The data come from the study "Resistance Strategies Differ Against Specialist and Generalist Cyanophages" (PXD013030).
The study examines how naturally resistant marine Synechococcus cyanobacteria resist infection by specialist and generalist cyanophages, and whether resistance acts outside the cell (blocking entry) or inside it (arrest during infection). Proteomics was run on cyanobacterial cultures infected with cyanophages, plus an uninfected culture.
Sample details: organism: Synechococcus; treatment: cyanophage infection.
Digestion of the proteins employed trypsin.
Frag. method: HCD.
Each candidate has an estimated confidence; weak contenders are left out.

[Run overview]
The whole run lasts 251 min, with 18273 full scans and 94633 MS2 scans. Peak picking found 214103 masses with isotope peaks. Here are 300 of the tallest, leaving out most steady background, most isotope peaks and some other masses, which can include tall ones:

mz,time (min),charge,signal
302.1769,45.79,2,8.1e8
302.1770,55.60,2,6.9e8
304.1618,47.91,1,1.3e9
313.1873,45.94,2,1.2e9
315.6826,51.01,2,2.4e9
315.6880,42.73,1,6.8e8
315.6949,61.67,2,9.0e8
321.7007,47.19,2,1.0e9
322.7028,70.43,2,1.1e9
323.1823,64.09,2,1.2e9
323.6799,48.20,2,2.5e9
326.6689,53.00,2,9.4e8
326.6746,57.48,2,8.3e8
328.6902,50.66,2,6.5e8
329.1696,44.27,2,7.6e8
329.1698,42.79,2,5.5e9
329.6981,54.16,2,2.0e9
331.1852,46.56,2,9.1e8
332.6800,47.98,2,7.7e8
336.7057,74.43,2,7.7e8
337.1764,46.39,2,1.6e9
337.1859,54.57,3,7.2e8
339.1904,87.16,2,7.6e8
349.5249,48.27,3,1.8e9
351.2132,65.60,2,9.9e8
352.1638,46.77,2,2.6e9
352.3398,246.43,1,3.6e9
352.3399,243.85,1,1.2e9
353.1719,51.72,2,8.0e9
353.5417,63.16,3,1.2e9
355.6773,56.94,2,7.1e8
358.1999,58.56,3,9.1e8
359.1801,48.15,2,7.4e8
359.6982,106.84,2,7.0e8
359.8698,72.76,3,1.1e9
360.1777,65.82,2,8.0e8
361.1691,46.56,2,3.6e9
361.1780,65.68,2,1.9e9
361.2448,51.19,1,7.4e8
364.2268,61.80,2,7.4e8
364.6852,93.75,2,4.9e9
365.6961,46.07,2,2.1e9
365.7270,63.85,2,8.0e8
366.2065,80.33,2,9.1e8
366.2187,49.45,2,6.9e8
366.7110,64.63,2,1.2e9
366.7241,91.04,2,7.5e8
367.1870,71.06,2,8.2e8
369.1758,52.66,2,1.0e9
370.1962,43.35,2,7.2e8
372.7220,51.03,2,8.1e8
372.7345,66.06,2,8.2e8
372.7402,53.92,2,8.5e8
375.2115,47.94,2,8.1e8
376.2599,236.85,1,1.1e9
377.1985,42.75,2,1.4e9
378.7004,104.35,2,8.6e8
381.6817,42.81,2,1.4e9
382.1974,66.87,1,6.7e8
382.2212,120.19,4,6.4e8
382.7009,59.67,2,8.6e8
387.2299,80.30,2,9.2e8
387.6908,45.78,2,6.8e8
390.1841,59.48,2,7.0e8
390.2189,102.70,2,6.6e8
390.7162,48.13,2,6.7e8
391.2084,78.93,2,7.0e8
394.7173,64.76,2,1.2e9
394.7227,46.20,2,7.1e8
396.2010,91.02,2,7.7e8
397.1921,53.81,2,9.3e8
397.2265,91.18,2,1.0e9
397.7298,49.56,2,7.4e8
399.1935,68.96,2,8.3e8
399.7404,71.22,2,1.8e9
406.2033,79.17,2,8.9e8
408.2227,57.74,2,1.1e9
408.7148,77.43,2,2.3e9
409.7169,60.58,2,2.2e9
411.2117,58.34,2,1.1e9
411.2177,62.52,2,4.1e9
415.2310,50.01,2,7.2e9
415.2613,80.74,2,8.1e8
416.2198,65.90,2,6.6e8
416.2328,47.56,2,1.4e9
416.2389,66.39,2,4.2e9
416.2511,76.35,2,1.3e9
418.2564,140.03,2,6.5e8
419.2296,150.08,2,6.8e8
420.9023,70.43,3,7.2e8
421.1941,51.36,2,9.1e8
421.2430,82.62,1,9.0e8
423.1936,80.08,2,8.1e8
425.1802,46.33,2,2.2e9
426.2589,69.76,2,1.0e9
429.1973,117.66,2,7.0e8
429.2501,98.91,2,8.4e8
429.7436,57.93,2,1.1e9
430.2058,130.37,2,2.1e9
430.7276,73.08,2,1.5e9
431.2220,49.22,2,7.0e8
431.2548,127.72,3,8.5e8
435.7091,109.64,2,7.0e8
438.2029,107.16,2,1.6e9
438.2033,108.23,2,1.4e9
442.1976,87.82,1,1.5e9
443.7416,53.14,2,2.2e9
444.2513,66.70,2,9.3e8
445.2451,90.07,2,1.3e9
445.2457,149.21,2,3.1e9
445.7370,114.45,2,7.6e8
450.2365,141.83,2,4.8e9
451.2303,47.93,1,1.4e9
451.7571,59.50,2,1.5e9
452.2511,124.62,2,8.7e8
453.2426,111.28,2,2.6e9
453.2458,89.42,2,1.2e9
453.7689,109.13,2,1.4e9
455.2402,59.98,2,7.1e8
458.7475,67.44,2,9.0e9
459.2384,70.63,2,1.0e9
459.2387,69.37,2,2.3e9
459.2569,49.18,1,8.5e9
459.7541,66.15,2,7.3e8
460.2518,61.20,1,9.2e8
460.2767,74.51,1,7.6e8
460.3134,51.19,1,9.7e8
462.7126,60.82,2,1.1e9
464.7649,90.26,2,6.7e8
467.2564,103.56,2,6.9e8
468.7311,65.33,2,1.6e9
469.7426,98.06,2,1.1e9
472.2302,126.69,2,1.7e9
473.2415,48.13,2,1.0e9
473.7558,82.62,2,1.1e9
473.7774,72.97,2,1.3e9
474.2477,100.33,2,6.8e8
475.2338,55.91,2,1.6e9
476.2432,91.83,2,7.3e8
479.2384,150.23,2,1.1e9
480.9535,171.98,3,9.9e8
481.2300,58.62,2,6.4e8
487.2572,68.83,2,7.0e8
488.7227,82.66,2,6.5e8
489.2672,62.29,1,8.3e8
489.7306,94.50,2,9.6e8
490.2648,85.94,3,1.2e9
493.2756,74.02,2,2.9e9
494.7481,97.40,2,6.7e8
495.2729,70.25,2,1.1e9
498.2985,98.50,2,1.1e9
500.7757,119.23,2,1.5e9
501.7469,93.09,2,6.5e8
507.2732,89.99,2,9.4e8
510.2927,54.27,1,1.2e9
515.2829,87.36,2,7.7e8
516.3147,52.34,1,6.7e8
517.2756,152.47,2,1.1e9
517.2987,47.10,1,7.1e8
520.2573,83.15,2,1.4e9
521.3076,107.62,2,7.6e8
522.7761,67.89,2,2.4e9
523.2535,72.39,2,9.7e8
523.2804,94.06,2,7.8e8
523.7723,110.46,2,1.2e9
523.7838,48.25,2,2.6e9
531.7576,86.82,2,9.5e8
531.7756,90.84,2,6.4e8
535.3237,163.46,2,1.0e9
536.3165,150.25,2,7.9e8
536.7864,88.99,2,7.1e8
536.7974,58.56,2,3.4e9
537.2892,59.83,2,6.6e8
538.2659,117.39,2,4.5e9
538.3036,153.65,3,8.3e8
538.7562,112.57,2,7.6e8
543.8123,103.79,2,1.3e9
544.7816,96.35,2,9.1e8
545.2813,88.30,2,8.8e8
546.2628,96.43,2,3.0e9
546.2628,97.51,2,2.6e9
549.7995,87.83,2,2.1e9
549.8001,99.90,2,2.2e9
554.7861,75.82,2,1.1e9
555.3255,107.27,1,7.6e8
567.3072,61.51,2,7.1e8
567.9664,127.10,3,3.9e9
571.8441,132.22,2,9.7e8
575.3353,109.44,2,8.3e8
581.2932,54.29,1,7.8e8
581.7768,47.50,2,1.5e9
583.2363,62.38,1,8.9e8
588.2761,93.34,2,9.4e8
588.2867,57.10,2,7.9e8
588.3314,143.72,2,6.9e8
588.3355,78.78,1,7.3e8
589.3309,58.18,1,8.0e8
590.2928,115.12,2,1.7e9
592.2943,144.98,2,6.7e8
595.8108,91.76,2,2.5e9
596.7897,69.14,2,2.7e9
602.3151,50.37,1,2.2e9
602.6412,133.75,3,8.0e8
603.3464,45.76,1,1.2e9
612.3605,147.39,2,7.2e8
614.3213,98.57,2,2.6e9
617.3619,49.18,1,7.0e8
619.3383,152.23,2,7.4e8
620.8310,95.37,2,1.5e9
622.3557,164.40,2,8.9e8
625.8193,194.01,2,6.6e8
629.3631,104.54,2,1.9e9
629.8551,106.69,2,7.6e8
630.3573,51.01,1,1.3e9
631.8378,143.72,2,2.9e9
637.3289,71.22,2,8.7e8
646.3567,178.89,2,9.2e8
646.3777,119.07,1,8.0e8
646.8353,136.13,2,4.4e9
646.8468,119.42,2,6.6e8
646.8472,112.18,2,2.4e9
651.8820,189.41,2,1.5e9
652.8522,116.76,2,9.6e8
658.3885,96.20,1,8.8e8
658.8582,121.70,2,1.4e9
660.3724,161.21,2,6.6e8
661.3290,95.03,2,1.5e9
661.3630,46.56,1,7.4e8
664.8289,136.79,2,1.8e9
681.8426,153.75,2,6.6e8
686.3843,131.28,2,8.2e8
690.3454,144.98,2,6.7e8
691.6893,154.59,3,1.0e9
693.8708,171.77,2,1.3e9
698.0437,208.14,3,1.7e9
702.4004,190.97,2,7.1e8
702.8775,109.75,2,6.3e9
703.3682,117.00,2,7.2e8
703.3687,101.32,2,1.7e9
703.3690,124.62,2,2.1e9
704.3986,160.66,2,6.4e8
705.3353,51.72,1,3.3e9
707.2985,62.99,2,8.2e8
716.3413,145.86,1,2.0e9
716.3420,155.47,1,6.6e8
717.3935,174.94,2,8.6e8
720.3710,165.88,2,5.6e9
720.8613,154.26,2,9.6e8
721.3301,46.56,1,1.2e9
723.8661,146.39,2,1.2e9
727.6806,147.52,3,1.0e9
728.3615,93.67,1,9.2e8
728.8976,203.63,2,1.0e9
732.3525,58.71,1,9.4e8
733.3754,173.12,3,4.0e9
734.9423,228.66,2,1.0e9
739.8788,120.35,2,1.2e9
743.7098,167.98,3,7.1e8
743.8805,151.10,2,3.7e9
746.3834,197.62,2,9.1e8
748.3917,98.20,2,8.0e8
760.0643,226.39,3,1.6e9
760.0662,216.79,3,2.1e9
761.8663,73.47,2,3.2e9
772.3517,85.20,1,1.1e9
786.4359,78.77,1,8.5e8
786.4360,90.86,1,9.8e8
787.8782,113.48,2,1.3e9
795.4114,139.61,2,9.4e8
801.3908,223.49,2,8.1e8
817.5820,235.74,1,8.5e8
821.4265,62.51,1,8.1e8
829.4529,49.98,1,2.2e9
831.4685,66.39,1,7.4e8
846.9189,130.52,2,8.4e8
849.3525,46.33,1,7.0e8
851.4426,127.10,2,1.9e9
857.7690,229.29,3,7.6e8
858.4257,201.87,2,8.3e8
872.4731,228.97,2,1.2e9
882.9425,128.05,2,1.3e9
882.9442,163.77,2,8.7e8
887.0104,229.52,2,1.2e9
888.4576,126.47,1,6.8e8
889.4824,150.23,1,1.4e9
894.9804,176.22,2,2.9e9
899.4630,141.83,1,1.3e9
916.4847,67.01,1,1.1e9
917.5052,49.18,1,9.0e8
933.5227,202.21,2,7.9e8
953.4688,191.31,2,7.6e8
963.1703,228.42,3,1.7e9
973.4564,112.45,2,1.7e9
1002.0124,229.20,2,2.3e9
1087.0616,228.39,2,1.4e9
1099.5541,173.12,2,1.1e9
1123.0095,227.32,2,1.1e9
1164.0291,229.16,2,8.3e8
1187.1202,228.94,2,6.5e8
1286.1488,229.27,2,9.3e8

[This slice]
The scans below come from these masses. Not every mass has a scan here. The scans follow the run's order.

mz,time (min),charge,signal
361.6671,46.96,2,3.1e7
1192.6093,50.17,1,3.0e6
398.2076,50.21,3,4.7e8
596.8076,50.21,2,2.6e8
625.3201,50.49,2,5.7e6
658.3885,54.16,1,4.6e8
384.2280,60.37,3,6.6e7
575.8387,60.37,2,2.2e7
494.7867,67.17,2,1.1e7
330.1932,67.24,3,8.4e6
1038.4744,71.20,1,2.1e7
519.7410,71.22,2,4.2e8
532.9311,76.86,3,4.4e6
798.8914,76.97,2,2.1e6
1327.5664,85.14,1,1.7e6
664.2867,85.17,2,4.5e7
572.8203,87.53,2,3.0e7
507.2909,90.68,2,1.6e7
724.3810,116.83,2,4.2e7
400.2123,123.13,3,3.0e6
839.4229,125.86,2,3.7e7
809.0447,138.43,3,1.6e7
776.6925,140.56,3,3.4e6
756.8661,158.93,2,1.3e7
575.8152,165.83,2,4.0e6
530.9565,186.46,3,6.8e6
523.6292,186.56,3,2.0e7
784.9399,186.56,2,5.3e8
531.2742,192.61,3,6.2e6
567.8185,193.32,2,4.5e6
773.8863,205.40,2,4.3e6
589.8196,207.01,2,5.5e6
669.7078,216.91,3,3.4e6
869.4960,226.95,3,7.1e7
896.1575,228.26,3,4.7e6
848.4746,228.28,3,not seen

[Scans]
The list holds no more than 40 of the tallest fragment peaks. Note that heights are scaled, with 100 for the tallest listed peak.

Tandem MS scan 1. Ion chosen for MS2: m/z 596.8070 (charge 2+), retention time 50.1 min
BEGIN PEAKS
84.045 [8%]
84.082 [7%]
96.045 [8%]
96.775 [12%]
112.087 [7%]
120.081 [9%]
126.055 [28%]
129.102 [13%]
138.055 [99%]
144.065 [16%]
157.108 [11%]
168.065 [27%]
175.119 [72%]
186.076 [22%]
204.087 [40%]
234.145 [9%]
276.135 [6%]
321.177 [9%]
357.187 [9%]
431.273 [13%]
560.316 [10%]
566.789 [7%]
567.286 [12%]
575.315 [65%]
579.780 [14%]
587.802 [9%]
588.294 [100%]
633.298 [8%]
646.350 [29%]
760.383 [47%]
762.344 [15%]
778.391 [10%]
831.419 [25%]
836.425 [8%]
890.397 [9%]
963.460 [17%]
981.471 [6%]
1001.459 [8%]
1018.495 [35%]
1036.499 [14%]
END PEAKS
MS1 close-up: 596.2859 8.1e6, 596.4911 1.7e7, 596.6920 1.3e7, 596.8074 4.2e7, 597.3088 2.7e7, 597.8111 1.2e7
Possible identities: {"RAEFEEQKR": "99%"}
Fragment matches:
84.05	imm(E-H2O)
84.08	imm(K-NH3)
112.09	imm(R-NH3)
120.08	imm(F)
157.11	y1-H2O+
175.12	y1+
357.19	b3+
431.27	y3+
560.32	y4+
587.80	prec-H2O++
588.29	prec-NH3++
633.30	b5+
762.34	b6+
836.43	y6+
890.40	b7+
1001.46	b8-NH3+
1018.50	b8+
1036.50	y8+

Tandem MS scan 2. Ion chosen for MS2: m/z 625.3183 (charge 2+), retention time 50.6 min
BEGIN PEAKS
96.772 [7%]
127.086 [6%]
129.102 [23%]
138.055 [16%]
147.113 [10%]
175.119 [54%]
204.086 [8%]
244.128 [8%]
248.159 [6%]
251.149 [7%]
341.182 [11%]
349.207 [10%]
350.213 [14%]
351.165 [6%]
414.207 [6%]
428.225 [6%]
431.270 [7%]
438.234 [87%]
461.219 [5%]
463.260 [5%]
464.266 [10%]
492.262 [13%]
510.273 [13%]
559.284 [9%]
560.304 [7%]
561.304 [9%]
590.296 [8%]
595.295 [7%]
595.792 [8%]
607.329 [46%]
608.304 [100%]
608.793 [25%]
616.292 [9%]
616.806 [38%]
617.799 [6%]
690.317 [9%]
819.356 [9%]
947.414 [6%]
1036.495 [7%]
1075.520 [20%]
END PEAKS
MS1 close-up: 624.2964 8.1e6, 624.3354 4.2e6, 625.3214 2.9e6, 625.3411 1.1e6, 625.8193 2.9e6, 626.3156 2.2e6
Against scan 1, the neutral mass is about 57.02 Da heavier. Shared peaks include that scan's y1+, y3+, y4+ and y8+. Moved by the same mass: scan 1's b3+ to 414.21, b5+ to 690.32, b6+ to 819.36, b7+ to 947.41, b8+ to 1075.52.
Possible identities: {"(cam)-RAEFEEQKR": "60%", "other": "40%"}
Fragment matches:
175.12	y1+
414.21	b3+
431.27	y3+
560.30	y4+
616.81	prec-NH3++
690.32	b5+
819.36	b6+
947.41	b7+
1036.50	y8+
1075.52	b8+

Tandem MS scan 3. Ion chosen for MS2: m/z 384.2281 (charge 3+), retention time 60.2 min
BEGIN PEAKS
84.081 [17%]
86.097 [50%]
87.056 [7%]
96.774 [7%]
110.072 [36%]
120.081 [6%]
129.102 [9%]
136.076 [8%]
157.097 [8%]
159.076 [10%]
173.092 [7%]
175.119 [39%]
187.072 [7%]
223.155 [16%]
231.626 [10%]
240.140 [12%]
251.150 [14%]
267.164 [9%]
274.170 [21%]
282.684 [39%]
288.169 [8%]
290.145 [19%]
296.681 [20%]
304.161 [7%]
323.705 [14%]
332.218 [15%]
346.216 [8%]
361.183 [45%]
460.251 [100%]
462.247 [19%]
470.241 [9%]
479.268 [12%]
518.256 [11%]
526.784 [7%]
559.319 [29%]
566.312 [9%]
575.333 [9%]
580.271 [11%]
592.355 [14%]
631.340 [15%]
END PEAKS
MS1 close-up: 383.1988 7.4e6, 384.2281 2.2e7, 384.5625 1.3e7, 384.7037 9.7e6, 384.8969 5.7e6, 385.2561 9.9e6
Possible identities: {"KVHNLVVGER": "99%"}
Fragment matches:
84.08	imm(K-NH3)
86.10	imm(L/I)
87.06	imm(N)
110.07	imm(H)
129.10	int. VG-CO
157.10	int. VG
159.08	int. GE-CO
175.12	y1+
187.07	int. GE
231.63	b4-NH3++
240.14	b4++
288.17	b5-NH3++
296.68	b5++
304.16	y2+
346.22	b6++
361.18	y3+
460.25	y4+
479.27	b4+
559.32	y5+
575.33	b5-NH3+
592.36	b5+

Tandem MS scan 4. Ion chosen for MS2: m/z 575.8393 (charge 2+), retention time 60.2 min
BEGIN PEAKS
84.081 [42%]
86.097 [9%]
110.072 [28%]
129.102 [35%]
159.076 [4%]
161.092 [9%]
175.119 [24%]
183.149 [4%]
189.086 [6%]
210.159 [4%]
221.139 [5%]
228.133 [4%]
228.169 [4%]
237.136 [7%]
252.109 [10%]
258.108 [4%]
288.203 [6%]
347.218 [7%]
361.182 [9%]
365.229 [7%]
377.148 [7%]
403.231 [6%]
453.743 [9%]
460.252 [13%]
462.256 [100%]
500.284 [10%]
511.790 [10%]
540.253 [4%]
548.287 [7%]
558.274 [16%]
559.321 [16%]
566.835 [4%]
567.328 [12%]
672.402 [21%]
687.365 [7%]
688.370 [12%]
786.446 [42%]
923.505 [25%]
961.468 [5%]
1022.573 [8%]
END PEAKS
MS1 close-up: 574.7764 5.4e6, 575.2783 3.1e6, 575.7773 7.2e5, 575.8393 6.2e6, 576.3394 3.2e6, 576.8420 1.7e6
The same neutral mass as scan 3, in a different charge state and at about the same time. The peaks in common include scan 3's y1+, y3+, y4+ and y5+.
Possible identities: {"KVHNLVVGER": "99%"}
Fragment matches:
84.08	imm(K-NH3)
86.10	imm(L/I)
110.07	imm(H)
175.12	y1+
210.16	b2-H2O+
228.13	int. NL
228.17	b2+
237.14	int. VH
252.11	int. HN
347.22	b3-H2O+
361.18	y3+
365.23	b3+
453.74	y8-NH3++
460.25	y4+
462.26	y8++
511.79	y9++
559.32	y5+
566.84	prec-H2O++
567.33	prec-NH3++
672.40	y6+
786.45	y7+
923.51	y8+
1022.57	y9+

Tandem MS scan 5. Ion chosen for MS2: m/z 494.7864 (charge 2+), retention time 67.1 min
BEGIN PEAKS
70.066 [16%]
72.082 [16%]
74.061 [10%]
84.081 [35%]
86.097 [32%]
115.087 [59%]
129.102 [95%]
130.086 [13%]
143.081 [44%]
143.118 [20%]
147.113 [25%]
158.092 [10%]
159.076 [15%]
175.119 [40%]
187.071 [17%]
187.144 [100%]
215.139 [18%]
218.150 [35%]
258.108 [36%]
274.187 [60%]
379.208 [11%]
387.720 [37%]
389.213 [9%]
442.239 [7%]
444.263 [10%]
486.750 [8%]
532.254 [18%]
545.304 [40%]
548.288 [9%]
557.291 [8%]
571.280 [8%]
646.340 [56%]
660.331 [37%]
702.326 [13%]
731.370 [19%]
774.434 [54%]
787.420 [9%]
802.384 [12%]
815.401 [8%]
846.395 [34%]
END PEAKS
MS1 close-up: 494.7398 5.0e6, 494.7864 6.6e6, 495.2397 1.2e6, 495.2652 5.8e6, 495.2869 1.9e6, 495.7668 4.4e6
Possible identities: {"TLKGELEAK": "99%"}
Fragment matches:
74.06	a1+
84.08	imm(K-NH3)
86.10	imm(L/I)
129.10	y1-H2O+
130.09	y1-NH3+
147.11	y1+
187.14	a2+
215.14	b2+
218.15	y2+
379.21	y7-NH3++
387.72	y7++
444.26	y8++
646.34	y6+
774.43	y7+

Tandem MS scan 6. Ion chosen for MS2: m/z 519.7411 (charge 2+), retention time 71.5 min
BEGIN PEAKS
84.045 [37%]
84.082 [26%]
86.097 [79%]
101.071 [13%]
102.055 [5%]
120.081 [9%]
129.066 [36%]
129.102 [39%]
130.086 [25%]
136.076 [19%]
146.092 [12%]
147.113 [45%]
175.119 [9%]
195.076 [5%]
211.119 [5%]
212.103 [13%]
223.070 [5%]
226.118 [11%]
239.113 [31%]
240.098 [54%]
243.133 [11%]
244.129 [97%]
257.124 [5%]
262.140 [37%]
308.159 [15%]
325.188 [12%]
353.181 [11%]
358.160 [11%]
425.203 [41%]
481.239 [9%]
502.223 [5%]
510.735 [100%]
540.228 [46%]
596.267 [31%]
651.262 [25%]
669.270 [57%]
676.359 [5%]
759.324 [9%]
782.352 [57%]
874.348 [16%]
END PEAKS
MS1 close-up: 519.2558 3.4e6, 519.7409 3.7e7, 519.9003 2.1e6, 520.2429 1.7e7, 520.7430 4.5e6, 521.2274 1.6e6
Possible identities: {"QQIEDYDK": "99%"}
Fragment matches:
84.05	imm(E-H2O)
84.08	imm(K-NH3)
86.10	imm(L/I)
101.07	a1+
102.06	imm(E)
129.10	y1-H2O+
130.09	y1-NH3+
136.08	imm(Y)
147.11	y1+
239.11	b2-H2O+
240.10	b2-NH3+
243.13	int. IE
244.13	y2-H2O+
257.12	b2+
262.14	y2+
353.18	b3-NH3+
358.16	int. IED
425.20	y3+
481.24	b4-H2O+
510.74	prec-H2O++
540.23	y4+
596.27	b5-H2O+
651.26	y5-H2O+
669.27	y5+
759.32	b6-H2O+
782.35	y6+
874.35	b7-H2O+

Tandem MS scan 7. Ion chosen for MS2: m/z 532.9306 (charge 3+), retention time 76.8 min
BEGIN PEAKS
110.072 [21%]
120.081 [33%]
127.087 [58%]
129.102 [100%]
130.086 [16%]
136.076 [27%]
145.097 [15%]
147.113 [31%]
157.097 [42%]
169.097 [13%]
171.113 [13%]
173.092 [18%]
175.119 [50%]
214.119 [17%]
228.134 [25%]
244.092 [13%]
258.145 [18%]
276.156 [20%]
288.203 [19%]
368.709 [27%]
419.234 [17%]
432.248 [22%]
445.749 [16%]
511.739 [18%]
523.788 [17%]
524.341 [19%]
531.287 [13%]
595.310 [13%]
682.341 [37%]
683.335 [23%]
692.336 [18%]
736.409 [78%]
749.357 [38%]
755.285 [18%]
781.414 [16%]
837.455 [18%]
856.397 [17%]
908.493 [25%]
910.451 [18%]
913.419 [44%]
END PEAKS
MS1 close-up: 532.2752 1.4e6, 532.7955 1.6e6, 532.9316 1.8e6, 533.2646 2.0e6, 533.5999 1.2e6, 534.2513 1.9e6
Possible identities: {"VNEESKEVSYGVEK": "99%"}
Fragment matches:
129.10	y1-H2O+
130.09	y1-NH3+
136.08	imm(Y)
147.11	y1+
214.12	b2+
258.15	y2-H2O+
276.16	y2+
432.25	y4+
595.31	y5+
682.34	y6+
683.34	y12-H2O++
692.34	y12++
749.36	y13++
781.41	y7+
910.45	y8+

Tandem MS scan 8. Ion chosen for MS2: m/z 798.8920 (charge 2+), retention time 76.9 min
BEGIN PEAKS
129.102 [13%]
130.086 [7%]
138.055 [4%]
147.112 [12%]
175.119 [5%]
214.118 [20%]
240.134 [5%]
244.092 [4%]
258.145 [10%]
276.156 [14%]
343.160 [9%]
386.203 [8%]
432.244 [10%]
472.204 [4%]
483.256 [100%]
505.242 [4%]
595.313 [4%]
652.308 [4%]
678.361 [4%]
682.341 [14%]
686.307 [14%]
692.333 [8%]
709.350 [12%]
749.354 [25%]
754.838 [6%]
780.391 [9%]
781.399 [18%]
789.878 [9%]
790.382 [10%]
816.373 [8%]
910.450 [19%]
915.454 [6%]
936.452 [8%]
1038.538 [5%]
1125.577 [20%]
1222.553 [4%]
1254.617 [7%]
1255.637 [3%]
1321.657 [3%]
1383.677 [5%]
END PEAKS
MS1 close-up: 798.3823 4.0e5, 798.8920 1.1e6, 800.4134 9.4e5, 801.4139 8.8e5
The same neutral mass as scan 7, in a different charge state and at about the same time. Shared peaks include scan 7's y2+, y4+, y5+, y6+, y7+, y8+, y12++ and y13++.
Possible identities: {"VNEESKEVSYGVEK": "99%"}
Fragment matches:
129.10	y1-H2O+
130.09	y1-NH3+
147.11	y1+
214.12	b2+
244.09	int. NE
258.15	y2-H2O+
276.16	y2+
343.16	b3+
432.24	y4+
472.20	b4+
595.31	y5+
652.31	b12-H2O++
682.34	y6+
692.33	y12++
749.35	y13++
781.40	y7+
789.88	prec-H2O++
790.38	prec-NH3++
816.37	b7+
910.45	y8+
915.45	b8+
1038.54	y9+
1125.58	y10+
1222.55	b11+
1254.62	y11+
1383.68	y12+

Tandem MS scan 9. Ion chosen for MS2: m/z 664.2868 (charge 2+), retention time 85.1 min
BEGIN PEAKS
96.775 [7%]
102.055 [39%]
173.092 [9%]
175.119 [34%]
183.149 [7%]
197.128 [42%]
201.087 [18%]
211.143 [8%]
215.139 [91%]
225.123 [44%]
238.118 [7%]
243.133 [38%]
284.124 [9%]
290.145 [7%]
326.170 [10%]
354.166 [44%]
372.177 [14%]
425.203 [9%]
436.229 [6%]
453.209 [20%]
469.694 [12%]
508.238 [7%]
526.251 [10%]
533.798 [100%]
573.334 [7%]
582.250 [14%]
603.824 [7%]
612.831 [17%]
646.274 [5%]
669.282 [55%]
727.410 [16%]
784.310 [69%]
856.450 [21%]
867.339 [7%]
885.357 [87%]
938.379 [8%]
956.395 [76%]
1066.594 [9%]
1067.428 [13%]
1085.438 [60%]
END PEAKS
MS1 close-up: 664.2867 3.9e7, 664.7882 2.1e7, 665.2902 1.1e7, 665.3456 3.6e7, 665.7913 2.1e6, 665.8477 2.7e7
Possible identities: {"ELEATDSEYDR": "99%"}
Fragment matches:
102.06	a1+
173.09	int. AT
175.12	y1+
201.09	int. EA
215.14	a2+
225.12	b2-H2O+
243.13	b2+
290.15	y2+
354.17	b3-H2O+
372.18	b3+
425.20	b4-H2O+
453.21	y3+
469.69	y8-H2O++
526.25	b5-H2O+
582.25	y4+
669.28	y5+
784.31	y6+
867.34	y7-H2O+
885.36	y7+
938.38	y8-H2O+
956.40	y8+
1067.43	y9-H2O+
1085.44	y9+

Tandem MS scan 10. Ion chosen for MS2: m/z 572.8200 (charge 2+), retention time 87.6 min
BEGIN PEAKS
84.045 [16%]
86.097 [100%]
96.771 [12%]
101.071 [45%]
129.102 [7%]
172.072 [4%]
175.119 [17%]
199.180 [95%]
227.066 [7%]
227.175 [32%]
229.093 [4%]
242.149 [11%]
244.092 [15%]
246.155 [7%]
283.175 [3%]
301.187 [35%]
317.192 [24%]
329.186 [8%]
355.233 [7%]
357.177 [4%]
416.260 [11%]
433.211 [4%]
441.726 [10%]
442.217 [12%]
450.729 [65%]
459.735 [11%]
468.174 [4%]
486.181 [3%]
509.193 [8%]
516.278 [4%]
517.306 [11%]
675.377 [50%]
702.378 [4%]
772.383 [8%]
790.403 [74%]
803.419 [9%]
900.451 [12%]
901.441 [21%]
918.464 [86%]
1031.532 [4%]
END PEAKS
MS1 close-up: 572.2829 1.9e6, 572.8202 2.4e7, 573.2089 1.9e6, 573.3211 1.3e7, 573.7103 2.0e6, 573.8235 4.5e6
Possible identities: {"LLQDTGTVAAR": "99%"}
Fragment matches:
84.05	imm(Q-NH3)
86.10	imm(L/I)
101.07	imm(Q)
175.12	y1+
199.18	a2+
227.18	b2+
242.15	int. LQ
244.09	int. QD
246.16	y2+
317.19	y3+
329.19	y7-H2O++
355.23	b3+
357.18	int. LQD
416.26	y4+
450.73	y9-H2O++
459.74	y9++
516.28	y10++
517.31	y5+
675.38	y7+
790.40	y8+
900.45	y9-H2O+
901.44	y9-NH3+
918.46	y9+

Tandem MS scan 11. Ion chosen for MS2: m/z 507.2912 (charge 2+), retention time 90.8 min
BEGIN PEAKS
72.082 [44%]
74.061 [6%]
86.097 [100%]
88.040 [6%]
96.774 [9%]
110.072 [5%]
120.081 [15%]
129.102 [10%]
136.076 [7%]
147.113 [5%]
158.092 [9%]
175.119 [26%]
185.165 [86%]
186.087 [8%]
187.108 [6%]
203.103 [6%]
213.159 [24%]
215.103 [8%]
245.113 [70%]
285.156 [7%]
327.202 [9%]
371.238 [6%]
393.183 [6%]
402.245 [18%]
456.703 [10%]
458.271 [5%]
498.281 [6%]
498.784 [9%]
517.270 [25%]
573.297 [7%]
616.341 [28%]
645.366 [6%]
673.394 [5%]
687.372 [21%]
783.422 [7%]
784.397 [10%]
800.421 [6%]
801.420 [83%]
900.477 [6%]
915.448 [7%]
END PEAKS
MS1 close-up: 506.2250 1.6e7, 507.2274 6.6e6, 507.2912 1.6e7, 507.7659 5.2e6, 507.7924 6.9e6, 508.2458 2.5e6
Possible identities: {"LVNAVDQVR": "99%"}
Fragment matches:
72.08	imm(V)
86.10	imm(L/I)
88.04	imm(D)
158.09	y1-NH3+
175.12	y1+
185.17	a2+
186.09	int. NA
187.11	int. VD-CO
213.16	b2+
215.10	int. VD
285.16	int. VNA
327.20	b3+
402.25	y3+
498.28	prec-H2O++
517.27	y4+
616.34	y5+
687.37	y6+
784.40	y7-NH3+
801.42	y7+

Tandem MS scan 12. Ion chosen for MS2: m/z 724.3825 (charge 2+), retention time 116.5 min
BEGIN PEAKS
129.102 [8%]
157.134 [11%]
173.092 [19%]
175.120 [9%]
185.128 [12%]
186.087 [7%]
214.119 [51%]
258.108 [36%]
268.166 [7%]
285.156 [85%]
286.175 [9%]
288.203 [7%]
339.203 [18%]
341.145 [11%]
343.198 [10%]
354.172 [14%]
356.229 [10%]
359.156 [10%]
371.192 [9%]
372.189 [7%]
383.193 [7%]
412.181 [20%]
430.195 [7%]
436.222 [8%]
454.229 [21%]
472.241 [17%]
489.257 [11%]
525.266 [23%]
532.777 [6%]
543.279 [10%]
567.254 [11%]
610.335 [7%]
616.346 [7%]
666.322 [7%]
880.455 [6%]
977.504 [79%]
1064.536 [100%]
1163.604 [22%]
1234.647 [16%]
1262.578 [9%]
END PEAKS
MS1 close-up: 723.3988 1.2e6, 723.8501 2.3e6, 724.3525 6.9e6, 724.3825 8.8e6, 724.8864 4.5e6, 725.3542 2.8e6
Possible identities: {"VNAVSPTYAQEIR": "99%"}
Fragment matches:
175.12	y1+
186.09	int. NA
214.12	b2+
258.11	int. QE
285.16	b3+
288.20	y2+
371.19	int. QEI
372.19	int. NAVS
454.23	b5-NH3+
489.26	y8++
532.78	y9++
616.35	y5+
880.46	y7+
977.50	y8+
1064.54	y9+
1163.60	y10+
1234.65	y11+

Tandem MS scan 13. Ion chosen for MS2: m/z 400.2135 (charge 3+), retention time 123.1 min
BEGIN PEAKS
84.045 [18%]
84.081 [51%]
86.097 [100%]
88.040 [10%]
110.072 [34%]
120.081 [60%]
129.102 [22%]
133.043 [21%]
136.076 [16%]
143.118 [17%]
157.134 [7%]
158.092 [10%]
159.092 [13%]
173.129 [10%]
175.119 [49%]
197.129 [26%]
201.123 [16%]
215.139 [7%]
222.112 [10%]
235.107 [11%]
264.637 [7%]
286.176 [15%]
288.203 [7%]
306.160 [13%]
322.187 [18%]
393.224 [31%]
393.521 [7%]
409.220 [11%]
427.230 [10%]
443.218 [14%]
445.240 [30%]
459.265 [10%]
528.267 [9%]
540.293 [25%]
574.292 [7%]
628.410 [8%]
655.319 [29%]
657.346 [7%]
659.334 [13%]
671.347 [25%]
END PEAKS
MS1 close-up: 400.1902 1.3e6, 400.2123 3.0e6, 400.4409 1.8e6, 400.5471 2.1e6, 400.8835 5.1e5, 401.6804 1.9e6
Possible identities: {"KGSTAVDFAFR": "99%"}
Fragment matches:
84.08	imm(K-NH3)
88.04	imm(D)
120.08	imm(F)
158.09	y1-NH3+
175.12	y1+
322.19	y2+
393.22	y3+
427.23	b5-H2O+
445.24	b5+
540.29	y4+
655.32	y5+
659.33	b7+

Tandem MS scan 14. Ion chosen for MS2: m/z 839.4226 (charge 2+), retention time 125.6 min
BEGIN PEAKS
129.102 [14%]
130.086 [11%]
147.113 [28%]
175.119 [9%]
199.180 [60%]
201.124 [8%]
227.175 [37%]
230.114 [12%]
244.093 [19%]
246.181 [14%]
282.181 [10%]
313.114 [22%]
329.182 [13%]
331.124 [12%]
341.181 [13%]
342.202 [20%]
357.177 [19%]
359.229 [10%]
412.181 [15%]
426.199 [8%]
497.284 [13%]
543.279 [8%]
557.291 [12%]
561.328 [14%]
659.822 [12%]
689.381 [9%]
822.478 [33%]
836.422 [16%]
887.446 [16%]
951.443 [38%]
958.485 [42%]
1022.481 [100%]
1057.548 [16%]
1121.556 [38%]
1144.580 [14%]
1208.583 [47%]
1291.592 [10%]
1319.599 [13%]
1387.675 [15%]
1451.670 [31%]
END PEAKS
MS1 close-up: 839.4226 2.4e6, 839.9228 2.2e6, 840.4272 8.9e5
Possible identities: {"ILDQSVADM(ox)QSDLVK": "99%"}
Fragment matches:
129.10	y1-H2O+
130.09	y1-NH3+
147.11	y1+
199.18	a2+
227.18	b2+
244.09	int. DQ
246.18	y2+
313.11	int. DQS-H2O
331.12	int. DQS
342.20	b3+
357.18	int. LDQ
557.29	b5+
561.33	y5+
659.82	y12-H2O++
689.38	y6+
836.42	y7+
887.45	y8-CH4SO+
951.44	y8+
958.49	y9-CH4SO+
1022.48	y9+
1057.55	y10-CH4SO+
1121.56	y10+
1144.58	y11-CH4SO+
1208.58	y11+
1387.68	y13-CH4SO+
1451.67	y13+

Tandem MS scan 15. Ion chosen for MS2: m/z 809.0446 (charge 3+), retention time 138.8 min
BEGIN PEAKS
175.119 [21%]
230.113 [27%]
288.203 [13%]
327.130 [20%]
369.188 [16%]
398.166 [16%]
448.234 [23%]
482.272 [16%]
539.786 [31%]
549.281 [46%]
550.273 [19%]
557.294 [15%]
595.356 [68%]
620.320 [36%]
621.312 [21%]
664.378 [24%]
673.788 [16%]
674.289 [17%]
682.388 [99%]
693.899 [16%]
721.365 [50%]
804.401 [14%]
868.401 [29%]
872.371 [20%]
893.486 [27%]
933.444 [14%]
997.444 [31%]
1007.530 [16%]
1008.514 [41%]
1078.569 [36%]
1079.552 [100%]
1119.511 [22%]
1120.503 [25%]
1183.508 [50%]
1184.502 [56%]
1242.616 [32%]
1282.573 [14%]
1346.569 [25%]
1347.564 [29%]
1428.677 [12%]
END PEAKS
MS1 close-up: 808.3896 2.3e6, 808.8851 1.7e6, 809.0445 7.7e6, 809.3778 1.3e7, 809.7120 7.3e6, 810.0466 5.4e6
Possible identities: not identified

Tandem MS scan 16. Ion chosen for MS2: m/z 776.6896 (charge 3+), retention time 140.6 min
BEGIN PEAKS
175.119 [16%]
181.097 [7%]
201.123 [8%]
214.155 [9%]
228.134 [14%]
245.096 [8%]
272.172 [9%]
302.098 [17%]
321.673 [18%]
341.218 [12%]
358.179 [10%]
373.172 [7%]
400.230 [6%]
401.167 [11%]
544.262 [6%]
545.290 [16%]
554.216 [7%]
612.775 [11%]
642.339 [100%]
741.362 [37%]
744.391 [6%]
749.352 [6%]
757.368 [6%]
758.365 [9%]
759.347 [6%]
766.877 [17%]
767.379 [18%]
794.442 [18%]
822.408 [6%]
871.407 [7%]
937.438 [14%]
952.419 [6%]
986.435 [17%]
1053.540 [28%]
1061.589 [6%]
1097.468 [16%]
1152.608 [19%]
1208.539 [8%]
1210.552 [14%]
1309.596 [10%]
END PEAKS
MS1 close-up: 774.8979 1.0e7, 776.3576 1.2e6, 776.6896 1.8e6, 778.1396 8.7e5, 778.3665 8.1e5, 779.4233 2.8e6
Possible identities: {"M(ox)PLIDGHGN(deam)FGSVDNDPPAAMR": "75%", "M(ox)PLIDGHGNFGSVDNDPPAAMR selected as M+1": "10%"}
The 1 Da shift has two readings: isotope or deamidation.
Fragment matches for the first candidate:
175.12	y1+
181.10	b2-CH4SO+
245.10	b2+
321.67	y6++
358.18	b3+
545.29	y5+
642.34	y6+
757.37	y7+
871.41	y8+
952.42	b9+
986.44	y9+

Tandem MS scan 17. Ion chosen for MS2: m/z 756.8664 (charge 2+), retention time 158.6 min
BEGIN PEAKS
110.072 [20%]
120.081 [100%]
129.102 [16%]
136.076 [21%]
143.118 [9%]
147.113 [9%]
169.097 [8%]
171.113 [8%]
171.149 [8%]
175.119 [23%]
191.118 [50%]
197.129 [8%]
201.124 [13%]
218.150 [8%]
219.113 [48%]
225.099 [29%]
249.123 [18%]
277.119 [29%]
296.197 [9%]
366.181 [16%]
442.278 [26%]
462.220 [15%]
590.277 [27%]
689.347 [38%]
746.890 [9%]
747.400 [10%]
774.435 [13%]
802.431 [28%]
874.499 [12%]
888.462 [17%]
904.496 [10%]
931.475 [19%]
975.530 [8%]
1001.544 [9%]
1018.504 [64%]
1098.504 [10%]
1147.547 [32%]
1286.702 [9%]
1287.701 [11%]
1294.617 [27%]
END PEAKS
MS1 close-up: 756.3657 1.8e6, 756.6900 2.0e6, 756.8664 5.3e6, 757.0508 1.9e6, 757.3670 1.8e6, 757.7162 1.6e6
Possible identities: not identified

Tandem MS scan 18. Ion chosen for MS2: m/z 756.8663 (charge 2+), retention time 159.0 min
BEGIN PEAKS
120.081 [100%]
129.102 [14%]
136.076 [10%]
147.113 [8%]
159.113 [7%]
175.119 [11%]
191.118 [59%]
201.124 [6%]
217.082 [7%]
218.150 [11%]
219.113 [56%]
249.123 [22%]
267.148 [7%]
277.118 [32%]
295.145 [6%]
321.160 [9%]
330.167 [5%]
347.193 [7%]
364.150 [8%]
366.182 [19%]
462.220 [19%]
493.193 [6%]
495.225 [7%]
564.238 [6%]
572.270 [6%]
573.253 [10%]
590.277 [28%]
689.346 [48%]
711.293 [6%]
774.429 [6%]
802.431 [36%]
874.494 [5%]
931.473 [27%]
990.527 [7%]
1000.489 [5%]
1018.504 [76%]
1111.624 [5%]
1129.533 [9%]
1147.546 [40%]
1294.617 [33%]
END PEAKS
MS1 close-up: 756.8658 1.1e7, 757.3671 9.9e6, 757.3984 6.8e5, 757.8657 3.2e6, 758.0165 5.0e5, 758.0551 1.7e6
Possible identities: none found

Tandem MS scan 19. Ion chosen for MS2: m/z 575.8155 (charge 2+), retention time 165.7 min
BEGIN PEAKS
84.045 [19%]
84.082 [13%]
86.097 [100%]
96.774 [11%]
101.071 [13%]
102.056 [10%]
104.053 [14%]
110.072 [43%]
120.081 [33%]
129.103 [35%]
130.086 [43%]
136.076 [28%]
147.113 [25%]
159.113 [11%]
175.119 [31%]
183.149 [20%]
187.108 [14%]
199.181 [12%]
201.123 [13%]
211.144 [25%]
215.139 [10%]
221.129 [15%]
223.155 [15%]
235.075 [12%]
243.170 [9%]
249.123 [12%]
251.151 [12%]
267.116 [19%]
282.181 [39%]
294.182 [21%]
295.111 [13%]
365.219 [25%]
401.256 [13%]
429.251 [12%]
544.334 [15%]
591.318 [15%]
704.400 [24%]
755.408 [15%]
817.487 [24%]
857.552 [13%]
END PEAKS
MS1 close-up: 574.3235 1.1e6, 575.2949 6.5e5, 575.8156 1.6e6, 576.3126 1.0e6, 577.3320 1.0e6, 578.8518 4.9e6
Possible identities: {"VSM(ox)ILELAMK": "99%"}
Fragment matches:
84.05	imm(E-H2O)
84.08	imm(K-NH3)
86.10	imm(L/I)
102.06	imm(E)
104.05	imm(M)
129.10	y1-H2O+
130.09	y1-NH3+
147.11	y1+
159.11	a2+
187.11	b2+
591.32	y5+
704.40	y6+
817.49	y7+

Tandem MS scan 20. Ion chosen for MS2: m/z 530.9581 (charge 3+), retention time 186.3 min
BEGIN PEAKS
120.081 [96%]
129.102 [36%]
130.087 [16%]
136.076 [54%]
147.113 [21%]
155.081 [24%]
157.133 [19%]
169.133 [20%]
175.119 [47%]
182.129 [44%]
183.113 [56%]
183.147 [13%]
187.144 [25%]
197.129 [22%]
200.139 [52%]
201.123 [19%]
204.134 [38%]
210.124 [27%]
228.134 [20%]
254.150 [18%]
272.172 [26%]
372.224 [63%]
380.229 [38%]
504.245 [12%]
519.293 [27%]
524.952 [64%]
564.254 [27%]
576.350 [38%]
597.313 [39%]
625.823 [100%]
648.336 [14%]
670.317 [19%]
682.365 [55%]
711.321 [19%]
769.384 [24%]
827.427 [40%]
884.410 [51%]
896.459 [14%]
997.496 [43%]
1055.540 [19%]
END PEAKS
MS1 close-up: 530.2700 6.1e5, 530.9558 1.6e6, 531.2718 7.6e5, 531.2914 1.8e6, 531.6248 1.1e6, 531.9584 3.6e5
Possible identities: {"QVIGPVLDVEFPAGK plus a sodium ion in place of a proton (+21.982 Da), site not determined": "90%"}
Fragment matches:
120.08	imm(F)
129.10	y1-H2O+
130.09	y1-NH3+
147.11	y1+
155.08	int. GP
169.13	int. PV-CO
197.13	int. PV
200.14	a2+
204.13	y2+
210.12	b2-H2O+
228.13	b2+
254.15	int. GPV
372.22	y4+
380.23	b4-H2O+
519.29	y5+
524.95	prec-H2O+++
576.35	b6-H2O+
597.31	y11++
625.82	y12++
648.34	y6+
682.37	y13++
827.43	b8-NH3+
884.41	y8+
997.50	y9+
1055.54	b10-NH3+

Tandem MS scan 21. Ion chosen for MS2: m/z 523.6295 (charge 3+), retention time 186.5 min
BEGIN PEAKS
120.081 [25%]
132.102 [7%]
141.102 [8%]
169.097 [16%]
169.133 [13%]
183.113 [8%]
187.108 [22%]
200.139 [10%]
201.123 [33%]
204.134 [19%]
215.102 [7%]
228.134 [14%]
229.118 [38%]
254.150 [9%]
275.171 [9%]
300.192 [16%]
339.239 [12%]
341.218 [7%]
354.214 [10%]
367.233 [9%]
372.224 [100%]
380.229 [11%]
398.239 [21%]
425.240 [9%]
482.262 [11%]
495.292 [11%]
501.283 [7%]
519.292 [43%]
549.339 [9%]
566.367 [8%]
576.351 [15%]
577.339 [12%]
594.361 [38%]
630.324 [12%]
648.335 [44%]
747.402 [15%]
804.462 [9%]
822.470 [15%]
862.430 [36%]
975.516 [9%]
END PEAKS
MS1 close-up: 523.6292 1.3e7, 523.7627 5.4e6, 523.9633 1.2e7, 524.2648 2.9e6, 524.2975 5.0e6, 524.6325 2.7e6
Against scan 20, this peptide measures about 21.99 Da lighter. The peaks in common include scan 20's b2+, y2+, y4+, y5+ and y6+. Shifted by that mass: that scan's y8+ to 862.43, y9+ to 975.52.
Possible identities: {"QVIGPVLDVEFPAGK": "99%"}
Fragment matches:
120.08	imm(F)
141.10	int. PA-CO
169.10	int. PA
187.11	y2-NH3+
200.14	a2+
201.12	int. LD-CO
204.13	y2+
215.10	int. DV
228.13	b2+
229.12	int. LD
254.15	int. GPV
275.17	y3+
341.22	b3+
354.21	y4-H2O+
367.23	int. VIGP
372.22	y4+
380.23	b4-H2O+
398.24	b4+
425.24	int. PVLD
495.29	b5+
519.29	y5+
566.37	a6+
576.35	b6-H2O+
577.34	b6-NH3+
594.36	b6+
630.32	y6-H2O+
648.34	y6+
747.40	y7+
804.46	b8-H2O+
822.47	b8+
862.43	y8+
975.52	y9+

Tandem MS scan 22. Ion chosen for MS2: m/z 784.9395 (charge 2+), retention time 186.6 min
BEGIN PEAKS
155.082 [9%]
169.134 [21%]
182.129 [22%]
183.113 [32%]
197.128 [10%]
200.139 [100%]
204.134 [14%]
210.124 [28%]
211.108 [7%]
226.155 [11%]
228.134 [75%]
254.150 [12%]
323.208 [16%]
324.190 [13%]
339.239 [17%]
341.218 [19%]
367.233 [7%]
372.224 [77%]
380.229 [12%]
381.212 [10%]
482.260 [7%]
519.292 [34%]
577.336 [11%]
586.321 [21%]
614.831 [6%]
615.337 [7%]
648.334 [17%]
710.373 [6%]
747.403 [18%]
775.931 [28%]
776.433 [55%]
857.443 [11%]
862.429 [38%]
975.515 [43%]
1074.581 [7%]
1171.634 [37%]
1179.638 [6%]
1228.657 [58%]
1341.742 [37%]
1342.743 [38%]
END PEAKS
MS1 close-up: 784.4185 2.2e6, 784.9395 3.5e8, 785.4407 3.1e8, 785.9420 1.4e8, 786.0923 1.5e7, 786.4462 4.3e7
Same neutral mass as scan 21, at another charge and at about the same time. Shared peaks include scan 21's b3+, y2+, y4+, y5+, y6+, y7+, y8+ and y9+.
Possible identities: {"QVIGPVLDVEFPAGK": "99%"}
Fragment matches:
155.08	int. GP
169.13	int. PV-CO
197.13	int. PV
200.14	a2+
204.13	y2+
210.12	b2-H2O+
211.11	b2-NH3+
228.13	b2+
254.15	int. GPV
323.21	b3-H2O+
324.19	b3-NH3+
341.22	b3+
367.23	int. VIGP
372.22	y4+
380.23	b4-H2O+
381.21	b4-NH3+
519.29	y5+
577.34	b6-NH3+
586.32	y11++
614.83	y12++
615.34	y12++ M+1
648.33	y6+
747.40	y7+
775.93	prec-H2O++
862.43	y8+
975.52	y9+
1074.58	y10+
1171.63	y11+
1179.64	b11-H2O+
1228.66	y12+
1341.74	y13+
1342.74	y13+ M+1

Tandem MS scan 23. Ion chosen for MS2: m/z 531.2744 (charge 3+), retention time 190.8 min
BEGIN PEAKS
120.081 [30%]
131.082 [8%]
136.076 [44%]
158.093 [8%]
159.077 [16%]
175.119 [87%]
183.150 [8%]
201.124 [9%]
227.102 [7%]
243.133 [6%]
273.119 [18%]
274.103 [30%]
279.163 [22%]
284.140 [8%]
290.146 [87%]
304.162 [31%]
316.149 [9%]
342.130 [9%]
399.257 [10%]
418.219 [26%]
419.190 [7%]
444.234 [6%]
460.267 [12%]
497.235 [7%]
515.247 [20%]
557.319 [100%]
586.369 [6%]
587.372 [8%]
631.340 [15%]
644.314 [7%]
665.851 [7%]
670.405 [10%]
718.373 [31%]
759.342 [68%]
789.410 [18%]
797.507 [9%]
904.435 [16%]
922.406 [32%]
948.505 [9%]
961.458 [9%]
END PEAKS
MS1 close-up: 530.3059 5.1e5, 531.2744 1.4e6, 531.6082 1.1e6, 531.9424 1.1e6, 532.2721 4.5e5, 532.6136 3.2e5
Possible identities: {"RGGFPQ(deam)DYLPWVR": "98%"}
Fragment matches:
120.08	imm(F)
136.08	imm(Y)
158.09	y1-NH3+
175.12	y1+
227.10	int. PQ(deam)
279.16	y4++
284.14	int. PW
342.13	int. PQ(deam)D
418.22	b4+
460.27	y3+
557.32	y4+
644.31	b6+
670.41	y5+
759.34	b7+
922.41	b8+

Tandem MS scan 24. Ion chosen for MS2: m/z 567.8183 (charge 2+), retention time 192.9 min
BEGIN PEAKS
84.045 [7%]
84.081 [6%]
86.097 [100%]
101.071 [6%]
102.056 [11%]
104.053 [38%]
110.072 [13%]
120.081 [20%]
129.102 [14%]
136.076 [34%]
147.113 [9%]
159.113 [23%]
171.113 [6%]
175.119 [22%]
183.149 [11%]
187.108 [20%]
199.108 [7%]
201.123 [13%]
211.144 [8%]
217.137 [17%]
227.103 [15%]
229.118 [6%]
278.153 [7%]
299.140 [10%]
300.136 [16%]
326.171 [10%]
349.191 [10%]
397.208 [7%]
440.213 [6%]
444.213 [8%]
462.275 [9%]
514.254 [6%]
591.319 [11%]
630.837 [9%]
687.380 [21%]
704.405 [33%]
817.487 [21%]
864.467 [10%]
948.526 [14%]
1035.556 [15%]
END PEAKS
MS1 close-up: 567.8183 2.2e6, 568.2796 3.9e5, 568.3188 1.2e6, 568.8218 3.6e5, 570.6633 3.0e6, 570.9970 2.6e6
Relative to scan 19, the neutral mass is about 15.99 Da lighter. Shared peaks include that scan's b2+, y1+, y5+, y6+ and y7+.
Possible identities: {"VSMILELAMK": "99%"}
Fragment matches:
84.05	imm(E-H2O)
84.08	imm(K-NH3)
86.10	imm(L/I)
102.06	imm(E)
104.05	imm(M)
129.10	y1-H2O+
147.11	y1+
159.11	a2+
187.11	b2+
278.15	y2+
300.14	b3-H2O+
349.19	y3+
462.28	y4+
591.32	y5+
687.38	y6-NH3+
704.41	y6+
817.49	y7+
948.53	y8+
1035.56	y9+

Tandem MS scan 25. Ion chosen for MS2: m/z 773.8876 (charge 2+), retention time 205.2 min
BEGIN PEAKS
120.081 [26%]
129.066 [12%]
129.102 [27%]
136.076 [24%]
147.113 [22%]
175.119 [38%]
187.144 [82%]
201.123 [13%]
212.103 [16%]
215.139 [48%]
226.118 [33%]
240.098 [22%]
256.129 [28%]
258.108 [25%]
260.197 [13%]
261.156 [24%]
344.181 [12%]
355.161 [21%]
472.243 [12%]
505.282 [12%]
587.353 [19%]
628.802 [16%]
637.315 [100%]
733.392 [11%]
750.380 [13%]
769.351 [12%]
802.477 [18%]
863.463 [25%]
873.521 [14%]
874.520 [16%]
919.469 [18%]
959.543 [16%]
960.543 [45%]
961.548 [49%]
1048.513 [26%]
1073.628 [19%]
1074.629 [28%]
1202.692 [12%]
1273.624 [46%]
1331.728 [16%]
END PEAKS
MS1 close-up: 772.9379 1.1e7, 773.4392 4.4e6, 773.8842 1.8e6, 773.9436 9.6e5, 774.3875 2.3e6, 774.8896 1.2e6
Possible identities: {"SSVPQEWLDMINK": "99%"}
Fragment matches:
129.10	y1-H2O+
147.11	y1+
256.13	b3-H2O+
261.16	y2+
355.16	int. PQE
505.28	y4+
628.80	y10-NH3++
637.32	y10++
733.39	y6+
769.35	int. PQEWLD
919.47	y7+
1048.51	y8+
1273.62	y10+

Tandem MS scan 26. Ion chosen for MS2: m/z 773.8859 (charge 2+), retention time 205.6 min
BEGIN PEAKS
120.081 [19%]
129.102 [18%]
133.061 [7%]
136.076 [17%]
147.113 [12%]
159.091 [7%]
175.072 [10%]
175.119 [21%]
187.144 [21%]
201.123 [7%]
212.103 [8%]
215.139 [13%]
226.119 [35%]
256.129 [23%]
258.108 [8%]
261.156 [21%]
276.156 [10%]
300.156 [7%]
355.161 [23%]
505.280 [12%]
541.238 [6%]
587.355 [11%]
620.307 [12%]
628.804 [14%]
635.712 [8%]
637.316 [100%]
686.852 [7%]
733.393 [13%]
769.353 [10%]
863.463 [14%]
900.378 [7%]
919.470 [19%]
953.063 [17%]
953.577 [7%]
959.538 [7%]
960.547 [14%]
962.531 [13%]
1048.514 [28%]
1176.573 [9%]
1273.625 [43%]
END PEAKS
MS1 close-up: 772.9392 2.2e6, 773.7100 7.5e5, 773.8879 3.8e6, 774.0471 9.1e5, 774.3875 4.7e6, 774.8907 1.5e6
Same precursor as scan 25 and at about the same time. Recurring here: scan 25's y1+, y2+, y4+, y6+, y7+, y8+, y10+ and y10++.
Possible identities: {"SSVPQEWLDMINK": "99%"}
Fragment matches:
129.10	y1-H2O+
147.11	y1+
159.09	imm(W)
175.07	b2+
226.12	int. PQ
256.13	b3-H2O+
258.11	int. QE
261.16	y2+
355.16	int. PQE
505.28	y4+
541.24	int. PQEW
620.31	y5+
628.80	y10-NH3++
637.32	y10++
686.85	y11++
733.39	y6+
769.35	int. PQEWLD
919.47	y7+
1048.51	y8+
1176.57	y9+
1273.63	y10+

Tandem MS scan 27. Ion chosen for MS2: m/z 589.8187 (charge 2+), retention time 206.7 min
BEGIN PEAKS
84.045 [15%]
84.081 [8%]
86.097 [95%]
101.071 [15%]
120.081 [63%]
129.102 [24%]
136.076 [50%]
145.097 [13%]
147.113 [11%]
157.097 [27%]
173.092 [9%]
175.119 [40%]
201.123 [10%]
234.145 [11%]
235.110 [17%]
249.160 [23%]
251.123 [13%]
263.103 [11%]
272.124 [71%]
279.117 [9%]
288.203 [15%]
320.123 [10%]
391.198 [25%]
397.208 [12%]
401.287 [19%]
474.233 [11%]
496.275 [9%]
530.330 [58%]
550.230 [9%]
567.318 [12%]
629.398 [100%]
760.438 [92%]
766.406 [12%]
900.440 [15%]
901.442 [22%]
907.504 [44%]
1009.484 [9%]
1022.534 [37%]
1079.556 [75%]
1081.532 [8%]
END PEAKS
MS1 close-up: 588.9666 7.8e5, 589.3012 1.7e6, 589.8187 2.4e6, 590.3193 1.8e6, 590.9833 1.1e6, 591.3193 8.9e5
Possible identities: {"VGDFMVELLR": "99%"}
Fragment matches:
84.05	imm(E-H2O)
86.10	imm(L/I)
120.08	imm(F)
129.10	a2+
157.10	b2+
175.12	y1+
251.12	int. FM-CO
263.10	int. DF
272.12	b3+
279.12	int. FM
288.20	y2+
320.12	int. GDF
401.29	y3+
530.33	y4+
550.23	b5+
629.40	y5+
760.44	y6+
907.50	y7+
1022.53	y8+
1079.56	y9+

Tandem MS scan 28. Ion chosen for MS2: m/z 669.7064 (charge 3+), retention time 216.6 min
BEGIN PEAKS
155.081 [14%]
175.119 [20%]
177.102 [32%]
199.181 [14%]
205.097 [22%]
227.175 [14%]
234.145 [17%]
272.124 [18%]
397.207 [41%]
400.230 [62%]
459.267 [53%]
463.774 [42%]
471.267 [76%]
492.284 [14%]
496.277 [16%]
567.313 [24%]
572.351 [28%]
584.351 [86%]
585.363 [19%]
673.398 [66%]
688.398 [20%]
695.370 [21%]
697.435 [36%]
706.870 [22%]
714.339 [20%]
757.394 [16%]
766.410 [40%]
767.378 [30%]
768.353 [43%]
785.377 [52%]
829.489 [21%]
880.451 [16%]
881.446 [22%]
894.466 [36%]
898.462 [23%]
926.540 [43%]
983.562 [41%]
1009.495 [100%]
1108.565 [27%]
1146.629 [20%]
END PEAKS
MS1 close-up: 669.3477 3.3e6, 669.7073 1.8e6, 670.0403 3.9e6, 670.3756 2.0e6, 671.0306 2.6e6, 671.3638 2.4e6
Possible identities: {"GFETSILLYGPGVTLGVQR": "99%"}
Fragment matches:
175.12	y1+
177.10	a2+
205.10	b2+
459.27	y4+
463.77	y9++
492.28	y10++
572.35	y5+
673.40	y6+
829.49	y8+
926.54	y9+
983.56	y10+
1146.63	y11+

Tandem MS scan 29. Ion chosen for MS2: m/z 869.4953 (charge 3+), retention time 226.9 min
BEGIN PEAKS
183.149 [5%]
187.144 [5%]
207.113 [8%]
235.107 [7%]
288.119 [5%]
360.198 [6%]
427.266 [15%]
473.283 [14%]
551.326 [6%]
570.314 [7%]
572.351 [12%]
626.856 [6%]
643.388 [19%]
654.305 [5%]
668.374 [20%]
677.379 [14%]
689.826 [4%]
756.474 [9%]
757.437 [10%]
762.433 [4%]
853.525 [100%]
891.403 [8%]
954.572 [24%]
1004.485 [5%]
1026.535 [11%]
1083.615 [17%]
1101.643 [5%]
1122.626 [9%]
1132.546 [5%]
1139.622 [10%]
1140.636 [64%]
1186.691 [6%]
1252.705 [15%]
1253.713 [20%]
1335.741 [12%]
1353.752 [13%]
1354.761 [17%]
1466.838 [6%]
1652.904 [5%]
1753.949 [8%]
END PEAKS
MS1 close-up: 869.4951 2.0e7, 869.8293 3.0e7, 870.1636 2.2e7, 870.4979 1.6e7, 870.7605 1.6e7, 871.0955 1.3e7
Possible identities: no peptide assigned

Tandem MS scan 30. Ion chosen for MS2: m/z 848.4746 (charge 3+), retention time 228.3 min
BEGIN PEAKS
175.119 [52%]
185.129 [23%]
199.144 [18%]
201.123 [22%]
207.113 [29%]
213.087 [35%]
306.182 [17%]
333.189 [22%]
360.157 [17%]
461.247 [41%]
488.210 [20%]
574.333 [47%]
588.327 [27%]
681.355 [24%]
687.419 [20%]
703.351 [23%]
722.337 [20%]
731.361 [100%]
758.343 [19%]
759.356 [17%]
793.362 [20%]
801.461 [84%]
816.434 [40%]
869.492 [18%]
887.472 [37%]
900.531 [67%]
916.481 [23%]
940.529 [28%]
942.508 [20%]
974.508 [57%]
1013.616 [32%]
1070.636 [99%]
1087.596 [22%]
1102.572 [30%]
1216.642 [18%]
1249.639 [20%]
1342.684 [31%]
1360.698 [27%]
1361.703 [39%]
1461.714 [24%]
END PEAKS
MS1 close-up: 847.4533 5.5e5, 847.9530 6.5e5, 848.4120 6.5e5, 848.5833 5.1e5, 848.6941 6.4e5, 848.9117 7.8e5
Possible identities: {"ALVTFHTVAFEGSIGLVNLLQASR": "99%"}
Fragment matches:
175.12	y1+
185.13	b2+
201.12	int. VT
333.19	y3+
461.25	y4+
574.33	y5+
687.42	y6+
801.46	y7+
869.49	b8+
900.53	y8+
940.53	b9+
1013.62	y9+
1070.64	y10+
1087.60	b10+
1216.64	b11+
1342.68	b13-H2O+
1360.70	b13+
1361.70	b13+ M+1

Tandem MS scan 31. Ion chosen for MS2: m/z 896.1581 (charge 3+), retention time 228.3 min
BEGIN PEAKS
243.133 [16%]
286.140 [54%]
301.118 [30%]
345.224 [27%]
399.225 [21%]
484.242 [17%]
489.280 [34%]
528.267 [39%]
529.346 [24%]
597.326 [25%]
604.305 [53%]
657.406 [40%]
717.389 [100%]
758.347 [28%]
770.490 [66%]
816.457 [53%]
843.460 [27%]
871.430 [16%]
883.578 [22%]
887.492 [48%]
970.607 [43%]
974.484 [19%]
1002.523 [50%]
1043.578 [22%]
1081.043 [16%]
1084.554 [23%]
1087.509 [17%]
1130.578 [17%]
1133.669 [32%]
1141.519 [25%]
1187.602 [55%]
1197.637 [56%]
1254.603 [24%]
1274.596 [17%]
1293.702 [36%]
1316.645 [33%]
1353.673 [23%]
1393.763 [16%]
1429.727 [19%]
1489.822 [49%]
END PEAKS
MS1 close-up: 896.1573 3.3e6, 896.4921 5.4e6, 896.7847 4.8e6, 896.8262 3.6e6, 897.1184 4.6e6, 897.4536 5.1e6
Possible identities: {"VSLTEAPEKEIPVC(cam)YSILQALGLR": "90%"}
Fragment matches:
345.22	y3+
484.24	int. PEKE
529.35	y5+
597.33	int. PEKEI
657.41	y6+
770.49	y7+
883.58	y8+
970.61	y9+
1043.58	y18++
1084.55	b10+
1133.67	y10+
1197.64	b11+
1293.70	y11+
1393.76	b13+
1489.82	y13+

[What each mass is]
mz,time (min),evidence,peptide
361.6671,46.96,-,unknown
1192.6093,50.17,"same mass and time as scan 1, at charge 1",RAEFEEQKR
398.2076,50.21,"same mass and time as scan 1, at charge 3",RAEFEEQKR
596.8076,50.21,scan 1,RAEFEEQKR
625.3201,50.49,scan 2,(cam)-RAEFEEQKR (uncertain)
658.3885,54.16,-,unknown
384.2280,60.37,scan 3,KVHNLVVGER
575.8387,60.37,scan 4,KVHNLVVGER
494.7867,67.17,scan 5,TLKGELEAK
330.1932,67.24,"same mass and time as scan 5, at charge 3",TLKGELEAK
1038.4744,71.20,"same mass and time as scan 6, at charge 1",QQIEDYDK
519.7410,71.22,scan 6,QQIEDYDK
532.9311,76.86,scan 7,VNEESKEVSYGVEK
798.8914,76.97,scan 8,VNEESKEVSYGVEK
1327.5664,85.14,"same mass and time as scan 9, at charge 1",ELEATDSEYDR
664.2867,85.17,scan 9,ELEATDSEYDR
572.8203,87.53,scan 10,LLQDTGTVAAR
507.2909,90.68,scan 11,LVNAVDQVR
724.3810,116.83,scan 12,VNAVSPTYAQEIR
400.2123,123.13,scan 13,KGSTAVDFAFR
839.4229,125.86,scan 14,ILDQSVADM(ox)QSDLVK
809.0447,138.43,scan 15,unknown
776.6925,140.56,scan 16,M(ox)PLIDGHGN(deam)FGSVDNDPPAAMR (uncertain)
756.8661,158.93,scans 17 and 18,unknown
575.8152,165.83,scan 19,VSM(ox)ILELAMK
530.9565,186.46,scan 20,QVIGPVLDVEFPAGK with a sodium ion in place of a proton (+21.982 Da) (unlocalised)
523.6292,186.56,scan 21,QVIGPVLDVEFPAGK
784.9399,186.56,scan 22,QVIGPVLDVEFPAGK
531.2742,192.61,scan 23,RGGFPQ(deam)DYLPWVR
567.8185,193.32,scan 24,VSMILELAMK
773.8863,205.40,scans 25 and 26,SSVPQEWLDMINK
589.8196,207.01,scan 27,VGDFMVELLR
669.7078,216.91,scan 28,GFETSILLYGPGVTLGVQR
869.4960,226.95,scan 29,unknown
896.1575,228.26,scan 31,VSLTEAPEKEIPVC(cam)YSILQALGLR
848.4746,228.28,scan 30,ALVTFHTVAFEGSIGLVNLLQASR